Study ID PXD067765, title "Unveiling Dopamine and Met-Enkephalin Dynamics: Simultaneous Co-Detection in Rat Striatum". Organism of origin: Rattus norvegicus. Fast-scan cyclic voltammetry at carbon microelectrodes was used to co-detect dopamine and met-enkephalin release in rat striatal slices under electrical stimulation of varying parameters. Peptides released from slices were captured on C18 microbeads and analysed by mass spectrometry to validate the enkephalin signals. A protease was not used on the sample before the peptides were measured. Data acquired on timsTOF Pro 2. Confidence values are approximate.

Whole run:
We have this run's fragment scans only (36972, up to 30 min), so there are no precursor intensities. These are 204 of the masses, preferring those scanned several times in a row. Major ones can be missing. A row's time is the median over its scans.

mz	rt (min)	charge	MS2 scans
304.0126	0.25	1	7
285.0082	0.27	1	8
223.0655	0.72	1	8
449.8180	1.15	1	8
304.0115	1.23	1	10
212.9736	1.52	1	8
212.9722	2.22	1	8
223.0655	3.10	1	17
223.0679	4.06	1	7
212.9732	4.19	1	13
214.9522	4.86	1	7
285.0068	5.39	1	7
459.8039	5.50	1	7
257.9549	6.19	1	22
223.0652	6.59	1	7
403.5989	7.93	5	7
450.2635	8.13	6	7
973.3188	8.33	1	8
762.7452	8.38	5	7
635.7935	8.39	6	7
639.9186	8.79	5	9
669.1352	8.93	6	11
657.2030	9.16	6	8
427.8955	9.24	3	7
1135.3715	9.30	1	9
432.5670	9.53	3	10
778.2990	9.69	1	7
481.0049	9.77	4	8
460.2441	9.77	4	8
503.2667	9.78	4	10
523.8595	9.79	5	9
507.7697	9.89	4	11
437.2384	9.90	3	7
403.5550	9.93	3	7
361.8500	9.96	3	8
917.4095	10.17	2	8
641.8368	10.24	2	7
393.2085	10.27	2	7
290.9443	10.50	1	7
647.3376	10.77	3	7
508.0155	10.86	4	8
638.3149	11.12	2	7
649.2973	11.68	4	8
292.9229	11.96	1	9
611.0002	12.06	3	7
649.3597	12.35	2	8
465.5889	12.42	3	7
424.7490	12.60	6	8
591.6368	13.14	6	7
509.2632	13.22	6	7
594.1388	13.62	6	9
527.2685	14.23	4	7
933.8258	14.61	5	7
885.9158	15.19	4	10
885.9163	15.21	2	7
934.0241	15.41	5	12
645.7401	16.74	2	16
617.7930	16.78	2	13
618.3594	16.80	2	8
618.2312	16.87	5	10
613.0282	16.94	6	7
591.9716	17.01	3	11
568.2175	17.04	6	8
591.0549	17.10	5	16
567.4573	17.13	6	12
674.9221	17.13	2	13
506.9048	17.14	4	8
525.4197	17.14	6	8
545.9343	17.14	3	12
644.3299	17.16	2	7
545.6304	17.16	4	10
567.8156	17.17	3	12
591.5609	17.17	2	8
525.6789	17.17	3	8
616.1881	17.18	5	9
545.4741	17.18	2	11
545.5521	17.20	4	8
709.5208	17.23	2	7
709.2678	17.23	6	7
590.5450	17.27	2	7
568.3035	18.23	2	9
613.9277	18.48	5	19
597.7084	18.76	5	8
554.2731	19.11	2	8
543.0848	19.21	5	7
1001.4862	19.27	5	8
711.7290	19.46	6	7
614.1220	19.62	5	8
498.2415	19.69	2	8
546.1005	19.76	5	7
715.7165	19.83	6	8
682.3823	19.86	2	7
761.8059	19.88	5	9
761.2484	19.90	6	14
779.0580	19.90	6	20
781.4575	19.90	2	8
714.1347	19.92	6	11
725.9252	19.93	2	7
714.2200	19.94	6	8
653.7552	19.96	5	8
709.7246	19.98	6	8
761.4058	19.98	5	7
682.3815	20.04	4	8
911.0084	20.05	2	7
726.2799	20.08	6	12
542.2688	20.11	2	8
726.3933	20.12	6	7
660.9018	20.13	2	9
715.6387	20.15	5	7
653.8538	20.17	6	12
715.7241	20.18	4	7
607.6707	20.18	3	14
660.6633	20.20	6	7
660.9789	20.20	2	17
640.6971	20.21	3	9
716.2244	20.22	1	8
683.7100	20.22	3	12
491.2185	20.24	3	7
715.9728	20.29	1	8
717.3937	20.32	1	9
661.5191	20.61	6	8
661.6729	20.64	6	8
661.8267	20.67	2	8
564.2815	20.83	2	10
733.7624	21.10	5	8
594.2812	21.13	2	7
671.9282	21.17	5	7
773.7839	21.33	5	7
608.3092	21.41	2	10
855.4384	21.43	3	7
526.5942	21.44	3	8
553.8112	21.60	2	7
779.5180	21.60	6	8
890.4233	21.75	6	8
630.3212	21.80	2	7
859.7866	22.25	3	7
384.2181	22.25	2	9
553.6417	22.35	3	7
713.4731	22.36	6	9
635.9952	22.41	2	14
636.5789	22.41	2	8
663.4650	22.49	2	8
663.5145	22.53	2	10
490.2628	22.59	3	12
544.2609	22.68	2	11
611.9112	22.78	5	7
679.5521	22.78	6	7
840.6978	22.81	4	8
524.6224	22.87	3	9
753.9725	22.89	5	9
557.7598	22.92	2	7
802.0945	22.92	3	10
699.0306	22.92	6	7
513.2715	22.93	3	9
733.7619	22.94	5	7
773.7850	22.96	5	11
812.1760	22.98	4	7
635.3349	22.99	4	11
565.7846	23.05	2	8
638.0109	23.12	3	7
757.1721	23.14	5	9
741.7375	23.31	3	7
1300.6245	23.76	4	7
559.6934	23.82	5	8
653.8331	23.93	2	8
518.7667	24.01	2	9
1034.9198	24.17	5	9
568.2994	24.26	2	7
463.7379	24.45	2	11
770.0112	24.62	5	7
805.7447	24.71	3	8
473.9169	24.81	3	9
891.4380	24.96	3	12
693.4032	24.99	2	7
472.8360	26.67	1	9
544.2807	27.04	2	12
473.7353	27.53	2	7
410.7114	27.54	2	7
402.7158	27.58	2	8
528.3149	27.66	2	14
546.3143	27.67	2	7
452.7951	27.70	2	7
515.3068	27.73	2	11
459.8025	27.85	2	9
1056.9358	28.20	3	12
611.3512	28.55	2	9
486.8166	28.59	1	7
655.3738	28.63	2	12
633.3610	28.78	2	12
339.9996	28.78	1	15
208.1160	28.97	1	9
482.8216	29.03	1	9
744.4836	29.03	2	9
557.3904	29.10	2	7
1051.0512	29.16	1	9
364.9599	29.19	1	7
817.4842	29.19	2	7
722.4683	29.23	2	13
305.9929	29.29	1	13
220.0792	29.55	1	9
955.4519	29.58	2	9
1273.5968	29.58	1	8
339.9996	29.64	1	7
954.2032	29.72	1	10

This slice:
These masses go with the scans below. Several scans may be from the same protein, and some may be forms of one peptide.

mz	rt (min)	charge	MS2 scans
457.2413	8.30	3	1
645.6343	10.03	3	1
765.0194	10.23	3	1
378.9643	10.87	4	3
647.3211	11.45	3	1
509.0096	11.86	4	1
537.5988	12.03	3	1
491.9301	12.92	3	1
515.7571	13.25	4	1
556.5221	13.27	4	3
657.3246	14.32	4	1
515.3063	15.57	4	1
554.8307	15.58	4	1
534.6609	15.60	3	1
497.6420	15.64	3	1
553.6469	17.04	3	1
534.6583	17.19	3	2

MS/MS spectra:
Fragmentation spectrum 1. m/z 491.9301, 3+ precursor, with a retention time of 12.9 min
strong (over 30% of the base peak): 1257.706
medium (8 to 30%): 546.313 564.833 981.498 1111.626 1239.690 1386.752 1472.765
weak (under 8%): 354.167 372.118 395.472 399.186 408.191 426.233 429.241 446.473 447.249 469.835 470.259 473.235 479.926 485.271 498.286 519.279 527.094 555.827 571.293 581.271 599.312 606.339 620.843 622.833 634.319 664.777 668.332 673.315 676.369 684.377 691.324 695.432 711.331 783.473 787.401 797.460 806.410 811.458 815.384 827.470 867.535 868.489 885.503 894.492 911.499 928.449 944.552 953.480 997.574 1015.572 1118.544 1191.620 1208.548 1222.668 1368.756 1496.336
Proposed sequence: SEELAREIVGKDK (0.99)
Source protein: Protein Shroom2 (Shroom2, Q7TP36)
Interpreted peaks: 447.249 y4 | 546.313 y5 +V | 944.552 y8 +REI | 1015.572 y9 +A | 564.833 y10^2 +L | 1257.706 y11 +E | 1386.752 y12 +E | 815.384 b7 | 408.191 b7^2 | 928.449 b8 +I | 429.241 y4-H2O | 997.574 y9-H2O | 1111.626 y10-NH3 | 555.827 y10-H2O^2 | 1239.690 y11-H2O | 620.843 y11-NH3^2 | 1368.756 y12-H2O | 668.332 b6-H2O | 399.186 b7-H2O^2 | 470.259 ELAR internal

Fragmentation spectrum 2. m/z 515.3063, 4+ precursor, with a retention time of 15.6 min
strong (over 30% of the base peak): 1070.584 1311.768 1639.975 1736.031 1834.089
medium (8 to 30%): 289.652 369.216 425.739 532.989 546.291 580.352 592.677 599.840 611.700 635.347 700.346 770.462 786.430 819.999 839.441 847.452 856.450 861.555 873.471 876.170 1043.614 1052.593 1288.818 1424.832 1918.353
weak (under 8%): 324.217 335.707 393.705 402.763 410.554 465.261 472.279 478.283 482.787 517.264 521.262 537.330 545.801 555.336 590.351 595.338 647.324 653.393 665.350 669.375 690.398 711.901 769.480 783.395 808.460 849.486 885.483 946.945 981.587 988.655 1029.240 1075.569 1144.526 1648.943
Proposed sequence: PKPPTLIIKTIPGREELR (0.99)
Source protein: Disks large-associated protein 3 (Dlgap3, P97838)
Interpreted peaks: 546.291 y4 | 856.450 y7 +PGR | 1070.584 y9 +TI | 599.840 y10^2 +K | 1311.768 y11 +I | 1424.832 y12 +I | 769.480 y13^2 +L | 819.999 y14^2 +T | 1736.031 y15 +P | 611.700 y16^3 +P | 988.655 b9 | 839.441 y7-NH3 | 1052.593 y9-H2O | 369.216 TIPG internal

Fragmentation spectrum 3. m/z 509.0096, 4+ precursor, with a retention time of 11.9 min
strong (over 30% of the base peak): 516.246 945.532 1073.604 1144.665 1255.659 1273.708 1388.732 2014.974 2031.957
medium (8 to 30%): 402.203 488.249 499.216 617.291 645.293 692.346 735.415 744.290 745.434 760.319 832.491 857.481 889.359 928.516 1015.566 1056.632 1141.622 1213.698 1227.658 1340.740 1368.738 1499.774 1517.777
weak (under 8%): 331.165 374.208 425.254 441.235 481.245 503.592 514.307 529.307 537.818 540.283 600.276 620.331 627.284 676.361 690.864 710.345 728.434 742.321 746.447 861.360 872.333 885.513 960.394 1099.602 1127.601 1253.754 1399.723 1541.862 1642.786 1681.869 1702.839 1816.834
Proposed sequence: RSSANEDEAKAETIRSLR (0.99)
Source protein: Synapsin-2 (Syn2, Q63537)
Interpreted peaks: 945.532 y8 | 1073.604 y9 +K | 1144.665 y10 +A | 1273.708 y11 +E | 425.254 y11^3 | 1388.732 y12 +D | 1517.777 y13 +E | 1702.839 y15 +AN | 331.165 b3 +RSS | 402.203 b4 +A | 516.246 b5 +N | 645.293 b6 +E | 760.319 b7 +D | 889.359 b8 +E | 960.394 b9 +A | 514.307 y4-NH3 | 728.434 y6-NH3 | 857.481 y7-NH3 | 928.516 y8-NH3 | 1056.632 y9-NH3 | 1255.659 y11-H2O | 1499.774 y13-H2O | 499.216 b5-NH3 | 627.284 b6-H2O | 742.321 b7-H2O | 872.333 b8-NH3 | 374.208 a4 | 488.249 a5 | 617.291 a6 | 861.360 a8

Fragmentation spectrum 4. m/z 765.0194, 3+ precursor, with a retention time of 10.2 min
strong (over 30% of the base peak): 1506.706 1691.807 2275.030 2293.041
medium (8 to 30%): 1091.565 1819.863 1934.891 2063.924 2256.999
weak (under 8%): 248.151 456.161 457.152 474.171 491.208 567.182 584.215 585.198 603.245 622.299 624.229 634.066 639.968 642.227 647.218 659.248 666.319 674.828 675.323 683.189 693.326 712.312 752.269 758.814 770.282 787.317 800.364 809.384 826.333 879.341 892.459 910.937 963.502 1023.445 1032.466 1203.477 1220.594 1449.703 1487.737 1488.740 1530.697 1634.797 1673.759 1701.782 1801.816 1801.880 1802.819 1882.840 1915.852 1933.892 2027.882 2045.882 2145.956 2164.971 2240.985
Proposed sequence: QTEDQGQGTQEGAAKAATASDTK (0.99)
Source protein: APC membrane recruitment protein 2 (Amer2, A0A0G2JWK6)
Interpreted peaks: 248.151 y2 +TK | 622.299 y6 | 693.326 y7 +A | 892.459 y9 +KA | 963.502 y10 +A | 1091.565 y12 +GA | 1220.594 y13 +E | 674.828 y14^2 +Q | 1449.703 y15 +T | 1506.706 y16 +G | 1634.797 y17 +Q | 1691.807 y18 +G | 1819.863 y19 +Q | 1934.891 y20 +D | 2063.924 y21 +E | 1032.466 y21^2 | 2164.971 y22 +T | 474.171 b4 | 659.248 b6 +QG | 787.317 b7 +Q | 2045.882 b21 | 1023.445 b21^2 | 675.323 y7-H2O | 666.319 y14-NH3^2 | 1488.740 y16-H2O | 809.384 y17-NH3^2 | 1673.759 y18-H2O | 1801.880 y19-H2O | 1802.819 y19-NH3 | 456.161 b4-H2O | 457.152 b4-NH3 | 584.215 b5-H2O | 585.198 b5-NH3 | 642.227 b6-NH3 | 770.282 b7-NH3 | 826.333 b8-H2O | 2027.882 b21-H2O | 2293.041 precursor

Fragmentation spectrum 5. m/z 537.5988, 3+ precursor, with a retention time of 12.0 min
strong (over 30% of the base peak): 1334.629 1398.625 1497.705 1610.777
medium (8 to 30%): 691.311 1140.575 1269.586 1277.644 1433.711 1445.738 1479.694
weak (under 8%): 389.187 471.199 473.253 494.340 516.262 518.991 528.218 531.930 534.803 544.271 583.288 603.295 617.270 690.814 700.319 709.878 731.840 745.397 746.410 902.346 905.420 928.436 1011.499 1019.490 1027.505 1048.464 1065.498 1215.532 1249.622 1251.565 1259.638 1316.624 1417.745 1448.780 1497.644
Proposed sequence: LVEEELRRDHPAM(ox) (0.95)
Source protein: Ras/Rap GTPase-activating protein SynGAP (Syngap1, Q9QUH6)
Interpreted peaks: 471.199 y4 | 1011.499 y8 | 1269.586 y10 +EE | 1398.625 y11 +E | 1497.705 y12 +V | 1140.575 b9 | 1277.644 b10 +H | 1445.738 b12 +PA | 1251.565 y10-H2O | 1334.629 y11-CH4SO | 690.814 y11-H2O^2 | 691.311 y11-NH3^2 | 1433.711 y12-CH4SO | 1479.694 y12-H2O | 1259.638 b10-H2O | 1417.745 a12 | 516.262 precursor-CH4SO^3 | 531.930 precursor-NH3^3 | 1610.777 precursor

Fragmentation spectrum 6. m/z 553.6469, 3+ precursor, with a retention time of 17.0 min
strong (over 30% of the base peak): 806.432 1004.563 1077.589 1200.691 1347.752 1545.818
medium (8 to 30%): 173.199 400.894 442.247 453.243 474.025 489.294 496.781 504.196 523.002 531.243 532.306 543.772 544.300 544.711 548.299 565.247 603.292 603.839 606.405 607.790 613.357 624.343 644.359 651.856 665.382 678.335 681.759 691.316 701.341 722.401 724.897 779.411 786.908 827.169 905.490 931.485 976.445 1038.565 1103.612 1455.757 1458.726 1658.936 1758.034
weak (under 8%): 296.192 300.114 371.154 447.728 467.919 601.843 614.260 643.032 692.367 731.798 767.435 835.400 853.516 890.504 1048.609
Proposed sequence: LPTFPVVVKIGHAHSG (0.99)
Source protein: Synapsin-2 (Syn2, Q63537)
Interpreted peaks: 371.154 y4 | 565.247 y6 +GH | 678.335 y7 +I | 806.432 y8 +K | 905.490 y9 +V | 453.243 y9^2 | 1004.563 y10 +V | 1103.612 y11 +V | 1200.691 y12 +P | 1347.752 y13 +F | 724.897 y14^2 +T | 1545.818 y15 +P | 853.516 b8 | 665.382 y13-H2O^2 | 1658.936 precursor | 296.192 PVV internal

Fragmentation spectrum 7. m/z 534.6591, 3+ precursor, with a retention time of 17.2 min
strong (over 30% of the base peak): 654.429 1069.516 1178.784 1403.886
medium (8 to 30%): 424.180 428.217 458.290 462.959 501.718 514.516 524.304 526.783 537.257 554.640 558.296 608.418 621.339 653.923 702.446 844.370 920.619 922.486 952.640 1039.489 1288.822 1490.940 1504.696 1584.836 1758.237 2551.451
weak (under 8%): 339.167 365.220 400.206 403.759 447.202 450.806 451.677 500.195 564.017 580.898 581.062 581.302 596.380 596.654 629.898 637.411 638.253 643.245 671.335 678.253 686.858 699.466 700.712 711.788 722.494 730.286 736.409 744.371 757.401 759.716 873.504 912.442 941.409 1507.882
Proposed sequence: (pyro)-QSPQLLPRKLPTLK (0.99)
Source protein: Metaxin (Mtx3, A0ABK0LPS2)
Interpreted peaks: 458.290 y4 | 699.466 y6 +KL | 1178.784 y10 | 653.923 y11^2 +Q | 1403.886 y12 +P | 702.446 y12^2 | 1490.940 y13 +S | 424.180 b4 | 537.257 b5 +L | 580.898 y10-H2O^2 | 1288.822 y11-H2O

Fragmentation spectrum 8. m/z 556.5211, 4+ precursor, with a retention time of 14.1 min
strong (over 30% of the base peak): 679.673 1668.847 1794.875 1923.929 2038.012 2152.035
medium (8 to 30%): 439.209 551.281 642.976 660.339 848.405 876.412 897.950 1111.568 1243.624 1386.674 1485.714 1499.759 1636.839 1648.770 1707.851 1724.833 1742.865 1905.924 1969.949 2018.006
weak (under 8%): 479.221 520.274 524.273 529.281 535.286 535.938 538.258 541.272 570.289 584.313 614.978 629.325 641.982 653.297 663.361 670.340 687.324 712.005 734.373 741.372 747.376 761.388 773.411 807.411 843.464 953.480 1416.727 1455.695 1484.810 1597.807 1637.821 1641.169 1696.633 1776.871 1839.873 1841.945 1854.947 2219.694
Proposed sequence: ADIESAHIEREEYKLKEY (0.99)
Source protein: Ras/Rap GTPase-activating protein SynGAP (Syngap1, Q9QUH6)
Interpreted peaks: 439.209 y3 +KEY | 843.464 y6 +YKL | 551.281 y8^2 +EE | 629.325 y9^2 +R | 1386.674 y10 +E | 1499.759 y11 +I | 1636.839 y12 +H | 1707.851 y13 +A | 1794.875 y14 +S | 897.950 y14^2 | 1923.929 y15 +E | 641.982 y15^3 | 679.673 y16^3 +I | 2152.035 y17 +D | 663.361 y5-NH3 | 741.372 y11-H2O^2 | 1776.871 y14-H2O | 1905.924 y15-H2O | 953.480 y15-H2O^2 | 1637.821 y12+i

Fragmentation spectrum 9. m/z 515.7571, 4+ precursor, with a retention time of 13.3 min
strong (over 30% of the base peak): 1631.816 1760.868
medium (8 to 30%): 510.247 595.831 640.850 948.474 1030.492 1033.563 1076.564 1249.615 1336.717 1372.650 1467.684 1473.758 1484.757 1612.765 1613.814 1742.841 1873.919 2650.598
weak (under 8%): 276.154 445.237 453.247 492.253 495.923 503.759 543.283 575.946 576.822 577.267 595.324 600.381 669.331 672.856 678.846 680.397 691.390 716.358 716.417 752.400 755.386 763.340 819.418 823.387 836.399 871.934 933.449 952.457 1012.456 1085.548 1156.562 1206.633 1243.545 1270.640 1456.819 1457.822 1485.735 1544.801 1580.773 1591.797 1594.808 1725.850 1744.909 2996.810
Against scan 8, this peptide measures about 163.06 Da lighter. Shifted by that mass: scan 8's y3 to 276.154 (y2 here), y6 to 680.397 (y5 here), y11 to 1336.717 (y10 here), y12 to 1473.758 (y11 here), y13 to 1544.801 (y12 here).
Proposed sequence: ADIESAHIEREEYKLKE (0.99)
Source protein: Ras/Rap GTPase-activating protein SynGAP (Syngap1, Q9QUH6)
Interpreted peaks: 276.154 y2 +KE | 680.397 y5 +YKL | 1336.717 y10 | 1473.758 y11 +H | 1544.801 y12 +A | 1631.816 y13 +S | 1760.868 y14 +E | 836.399 b14^2 | 1076.564 y8-H2O | 1613.814 y13-H2O | 1742.841 y14-H2O | 871.934 y14-H2O^2 | 763.340 b13-H2O^2

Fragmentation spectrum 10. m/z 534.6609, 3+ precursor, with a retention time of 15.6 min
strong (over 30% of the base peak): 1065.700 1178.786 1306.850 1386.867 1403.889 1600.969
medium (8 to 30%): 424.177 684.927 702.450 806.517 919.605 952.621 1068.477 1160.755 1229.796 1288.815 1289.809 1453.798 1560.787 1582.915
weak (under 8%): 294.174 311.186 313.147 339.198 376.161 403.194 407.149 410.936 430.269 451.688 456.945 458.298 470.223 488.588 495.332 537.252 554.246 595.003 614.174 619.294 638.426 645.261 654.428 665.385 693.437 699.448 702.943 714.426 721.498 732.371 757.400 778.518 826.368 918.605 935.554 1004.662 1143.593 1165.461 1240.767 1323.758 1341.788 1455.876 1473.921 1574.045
The same precursor as scan 7, but 2 min earlier. Shared peaks include scan 7's b4, b5, y4, y10, y12 and y12^2.
Proposed sequence: (pyro)-QSPQLLPRKLPTLK (0.99)
Source protein: Metaxin (Mtx3, A0ABK0LPS2)
Interpreted peaks: 458.298 y4 | 952.621 y8 | 1065.700 y9 +L | 1178.786 y10 +L | 1306.850 y11 +Q | 1403.889 y12 +P | 702.450 y12^2 | 424.177 b4 | 537.252 b5 +L | 1455.876 b13 | 1160.755 y10-H2O | 1288.815 y11-H2O | 1289.809 y11-NH3 | 1386.867 y12-NH3 | 693.437 y12-H2O^2 | 1473.921 y13-NH3 | 407.149 b4-NH3 | 313.147 SPQ internal | 339.198 PQL internal | 495.332 LPRK internal | 702.943 y12^2+i

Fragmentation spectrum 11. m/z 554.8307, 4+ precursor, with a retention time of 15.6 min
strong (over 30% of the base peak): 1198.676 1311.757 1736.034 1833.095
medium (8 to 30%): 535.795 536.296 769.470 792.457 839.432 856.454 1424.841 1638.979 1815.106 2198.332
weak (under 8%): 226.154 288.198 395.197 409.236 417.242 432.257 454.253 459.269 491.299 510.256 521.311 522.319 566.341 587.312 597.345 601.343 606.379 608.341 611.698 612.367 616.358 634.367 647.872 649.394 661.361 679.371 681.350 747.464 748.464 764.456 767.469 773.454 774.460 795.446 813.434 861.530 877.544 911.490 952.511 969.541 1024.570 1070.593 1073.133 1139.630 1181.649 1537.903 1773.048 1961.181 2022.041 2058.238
Relative to scan 2, this peptide measures about 158.10 Da heavier. Shared peaks include that scan's y7, y9, y11, y12, y13^2, y15 and y16^3.
Proposed sequence: ASPKPPTLIIKTIPGREELR (0.99)
Source protein: Disks large-associated protein 3 (Dlgap3, P97838)
Interpreted peaks: 288.198 y2 +LR | 417.242 y3 +E | 856.454 y7 | 969.541 y8 +I | 1070.593 y9 +T | 535.795 y9^2 | 1198.676 y10 +K | 1311.757 y11 +I | 1424.841 y12 +I | 1537.903 y13 +L | 769.470 y13^2 | 1638.979 y14 +T | 1736.034 y15 +P | 1833.095 y16 +P | 611.698 y16^3 | 1961.181 y17 +K | 2058.238 y18 +P | 1073.133 y19^2 +S | 679.371 b7 | 792.457 b8 +L | 839.432 y7-NH3 | 952.511 y8-NH3 | 1181.649 y10-NH3 | 647.872 y11-NH3^2 | 1815.106 y16-H2O | 661.361 b7-H2O | 774.460 b8-H2O | 764.456 a8 | 226.154 PK internal | 409.236 PPTL internal | 521.311 PKPPT internal | 522.319 PPTLI internal | 536.296 y9^2+i

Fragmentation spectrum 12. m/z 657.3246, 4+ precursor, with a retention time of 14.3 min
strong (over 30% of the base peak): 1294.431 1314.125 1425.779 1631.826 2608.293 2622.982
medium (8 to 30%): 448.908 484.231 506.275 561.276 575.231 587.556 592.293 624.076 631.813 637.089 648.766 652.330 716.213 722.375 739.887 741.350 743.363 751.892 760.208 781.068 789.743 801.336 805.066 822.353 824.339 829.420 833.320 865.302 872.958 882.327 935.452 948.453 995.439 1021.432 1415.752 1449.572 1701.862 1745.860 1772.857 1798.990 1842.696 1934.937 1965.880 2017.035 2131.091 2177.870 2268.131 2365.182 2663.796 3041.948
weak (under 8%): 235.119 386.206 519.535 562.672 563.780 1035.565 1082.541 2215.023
Proposed sequence: NM(ox)PHLSADIESAHIEREEYKLK (0.80)
Source protein: Ras/Rap GTPase-activating protein SynGAP (Syngap1, Q9QUH6), if the peptide is right
Interpreted peaks: 448.908 y10^3 | 1415.752 y11 +A | 751.892 y12^2 +S | 1631.826 y13 +E | 872.958 y14^2 +I | 2131.091 y18 | 2268.131 y19 +H | 2365.182 y20 +P | 995.439 b9 | 743.363 y12-NH3^2 | 822.353 b15-H2O^2

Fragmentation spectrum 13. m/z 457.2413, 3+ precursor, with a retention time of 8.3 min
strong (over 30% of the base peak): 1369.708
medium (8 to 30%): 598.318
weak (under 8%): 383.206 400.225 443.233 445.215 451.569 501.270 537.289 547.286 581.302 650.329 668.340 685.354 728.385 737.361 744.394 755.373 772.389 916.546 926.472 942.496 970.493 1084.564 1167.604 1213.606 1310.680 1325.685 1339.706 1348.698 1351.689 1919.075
Proposed sequence: RRSPTSSPTPQR (0.90)
Source protein: Dynamin-1 (Dnm1, P21575)
Interpreted peaks: 400.225 y3 +PQR | 501.270 y4 +T | 598.318 y5 +P | 1213.606 y11 | 685.354 b6 | 772.389 b7 +S | 970.493 b9 +PT | 383.206 b3-NH3 | 581.302 b5-NH3 | 668.340 b6-NH3 | 755.373 b7-NH3 | 744.394 a7 | 942.496 a9 | 451.569 precursor-NH3^3 | 1369.708 precursor

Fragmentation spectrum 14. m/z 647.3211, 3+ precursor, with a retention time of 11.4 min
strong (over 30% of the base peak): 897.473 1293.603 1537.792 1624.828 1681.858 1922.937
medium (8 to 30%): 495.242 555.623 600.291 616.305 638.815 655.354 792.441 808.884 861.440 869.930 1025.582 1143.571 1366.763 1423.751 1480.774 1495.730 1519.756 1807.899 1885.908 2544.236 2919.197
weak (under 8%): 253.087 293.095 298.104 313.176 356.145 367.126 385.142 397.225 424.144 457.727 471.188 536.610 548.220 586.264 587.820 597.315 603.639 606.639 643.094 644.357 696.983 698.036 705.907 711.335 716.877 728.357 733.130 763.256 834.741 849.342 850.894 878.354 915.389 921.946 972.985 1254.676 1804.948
Proposed sequence: GGSGGSGGGGGGGLKPSITKQHS (0.99)
Source protein: Ras/Rap GTPase-activating protein SynGAP (Syngap1, Q9QUH6)
Interpreted peaks: 600.291 y5 | 897.473 y8 +PSI | 1025.582 y9 +K | 655.354 y13^2 | 1366.763 y14 +G | 1423.751 y15 +G | 1480.774 y16 +G | 1537.792 y17 +G | 1624.828 y18 +S | 1681.858 y19 +G | 869.930 y20^2 +G | 915.389 b14 | 1519.756 y17-H2O | 861.440 y20-NH3^2 | 1807.899 y21-H2O | 298.104 b5-H2O | 385.142 b6-H2O

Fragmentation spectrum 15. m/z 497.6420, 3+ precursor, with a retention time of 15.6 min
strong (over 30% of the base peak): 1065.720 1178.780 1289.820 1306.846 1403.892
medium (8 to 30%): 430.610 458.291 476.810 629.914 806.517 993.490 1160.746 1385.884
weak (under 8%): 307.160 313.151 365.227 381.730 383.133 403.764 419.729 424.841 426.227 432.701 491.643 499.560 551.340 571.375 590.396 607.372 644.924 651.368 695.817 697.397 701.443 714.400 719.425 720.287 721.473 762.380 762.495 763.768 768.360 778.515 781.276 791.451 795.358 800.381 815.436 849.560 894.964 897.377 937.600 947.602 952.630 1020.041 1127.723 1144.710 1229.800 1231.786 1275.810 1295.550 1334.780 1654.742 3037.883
Relative to scan 7, this peptide measures about 111.05 Da lighter. Shared peaks include scan 7's y4, y10 and y12.
Proposed sequence: SPQLLPRKLPTLK (0.95)
Source protein: Metaxin (Mtx3, A0ABK0LPS2)
Interpreted peaks: 458.291 y4 | 571.375 y5 +L | 952.630 y8 +PRK | 476.810 y8^2 | 1065.720 y9 +L | 1178.780 y10 +L | 1306.846 y11 +Q | 1403.892 y12 +P | 313.151 b3 +SPQ | 426.227 b4 +L | 1231.786 b11 | 1160.746 y10-H2O | 1289.820 y11-NH3 | 644.924 y11-H2O^2 | 1385.884 y12-H2O | 607.372 b11-H2O^2 | 491.643 precursor-H2O^3

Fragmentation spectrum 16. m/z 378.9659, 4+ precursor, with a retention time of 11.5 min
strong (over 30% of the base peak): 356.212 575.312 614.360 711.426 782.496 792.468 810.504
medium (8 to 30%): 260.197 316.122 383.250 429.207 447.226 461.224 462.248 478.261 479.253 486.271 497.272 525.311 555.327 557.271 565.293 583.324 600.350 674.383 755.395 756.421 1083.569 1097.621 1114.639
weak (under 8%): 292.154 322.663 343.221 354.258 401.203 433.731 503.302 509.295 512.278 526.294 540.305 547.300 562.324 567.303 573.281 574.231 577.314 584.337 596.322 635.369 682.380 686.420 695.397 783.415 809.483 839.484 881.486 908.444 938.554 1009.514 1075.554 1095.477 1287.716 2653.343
Proposed sequence: RELRRQVEVLTN (0.30)
Source protein: Desmin (Des, P48675), if the peptide is right
Interpreted peaks: 575.312 y5 | 674.383 y6 +V | 1114.639 y9 +RRQ | 614.360 y10^2 +L | 555.327 b4 | 711.426 b5 +R | 356.212 b5^2 | 839.484 b6 +Q | 938.554 b7 +V | 557.271 y5-H2O | 1097.621 y9-NH3 | 525.311 b8-H2O^2 | 682.380 b11-NH3^2

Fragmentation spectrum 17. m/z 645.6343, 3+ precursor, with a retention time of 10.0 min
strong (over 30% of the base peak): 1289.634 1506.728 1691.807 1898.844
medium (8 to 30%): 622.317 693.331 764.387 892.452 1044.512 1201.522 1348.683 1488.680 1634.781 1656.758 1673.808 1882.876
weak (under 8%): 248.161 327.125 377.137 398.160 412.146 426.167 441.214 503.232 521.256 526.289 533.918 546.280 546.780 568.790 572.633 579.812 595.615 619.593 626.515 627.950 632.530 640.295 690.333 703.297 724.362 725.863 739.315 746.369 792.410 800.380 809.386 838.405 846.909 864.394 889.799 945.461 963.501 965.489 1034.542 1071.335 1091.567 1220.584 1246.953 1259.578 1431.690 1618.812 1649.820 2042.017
Compared with scan 4, this peptide measures about 358.16 Da lighter. Shared peaks include that scan's y7, y9, y10, y12, y13, y16, y17 and y18.
Proposed sequence: DQGQGTQEGAAKAATASDTK (0.99)
Source protein: APC membrane recruitment protein 2 (Amer2, A0A0G2JWK6)
Interpreted peaks: 248.161 y2 +TK | 521.256 y5 +ASD | 622.317 y6 +T | 693.331 y7 +A | 764.387 y8 +A | 892.452 y9 +K | 963.501 y10 +A | 1034.542 y11 +A | 1091.567 y12 +G | 546.280 y12^2 | 1220.584 y13 +E | 1348.683 y14 +Q | 1506.728 y16 +GT | 1634.781 y17 +Q | 1691.807 y18 +G | 503.232 y5-H2O | 746.369 y8-H2O | 945.461 y10-H2O | 1431.690 y15-H2O | 1488.680 y16-H2O | 809.386 y17-NH3^2 | 1673.808 y18-H2O | 412.146 b4-NH3

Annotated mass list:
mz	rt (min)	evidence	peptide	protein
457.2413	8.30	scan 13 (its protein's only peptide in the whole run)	RRSPTSSPTPQR	Dnm1 (rests on one peptide)
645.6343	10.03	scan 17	DQGQGTQEGAAKAATASDTK	Amer2
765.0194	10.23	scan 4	QTEDQGQGTQEGAAKAATASDTK	Amer2
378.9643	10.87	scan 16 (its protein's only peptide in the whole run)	RELRRQVEVLTN (only a guess)	Des, if the peptide is right (rests on one peptide)
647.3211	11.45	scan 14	GGSGGSGGGGGGGLKPSITKQHS	Syngap1
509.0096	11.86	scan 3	RSSANEDEAKAETIRSLR	Syn2
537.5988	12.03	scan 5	LVEEELRRDHPAM(ox)	Syngap1
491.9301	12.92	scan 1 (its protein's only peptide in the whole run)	SEELAREIVGKDK	Shroom2 (rests on one peptide)
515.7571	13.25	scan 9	ADIESAHIEREEYKLKE	Syngap1
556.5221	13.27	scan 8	ADIESAHIEREEYKLKEY	Syngap1
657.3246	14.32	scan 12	NM(ox)PHLSADIESAHIEREEYKLK (uncertain)	Syngap1, if the peptide is right
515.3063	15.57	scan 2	PKPPTLIIKTIPGREELR	Dlgap3
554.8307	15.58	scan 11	ASPKPPTLIIKTIPGREELR	Dlgap3
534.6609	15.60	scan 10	(pyro)-QSPQLLPRKLPTLK	Mtx3
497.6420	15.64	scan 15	SPQLLPRKLPTLK	Mtx3
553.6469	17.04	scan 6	LPTFPVVVKIGHAHSG	Syn2
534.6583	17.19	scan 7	(pyro)-QSPQLLPRKLPTLK	Mtx3

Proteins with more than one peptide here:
- Scans 2 and 11: 2 peptides of Disks large-associated protein 3 (Dlgap3, P97838). These scans cover residues 602-621 of its 977 residues.
- Scans 3 and 6: 2 peptides of Synapsin-2 (Syn2, Q63537). These scans cover residues 262-277 and 560-577 of its 586 residues.
- Scans 4 and 17: 2 peptides of APC membrane recruitment protein 2 (Amer2, A0A0G2JWK6). These scans cover residues 388-410 of its 614 residues.
- Scans 5, 8, 9 and 14: 4 peptides of Ras/Rap GTPase-activating protein SynGAP (Syngap1, Q9QUH6). These scans cover residues 1116-1138, 1166-1183 and 1268-1280 of its 1308 residues. Scan 12 may belong here too.
- Scans 7, 10 and 15: 2 peptides of Metaxin (Mtx3, A0ABK0LPS2). These scans cover residues 282-295 of its 311 residues.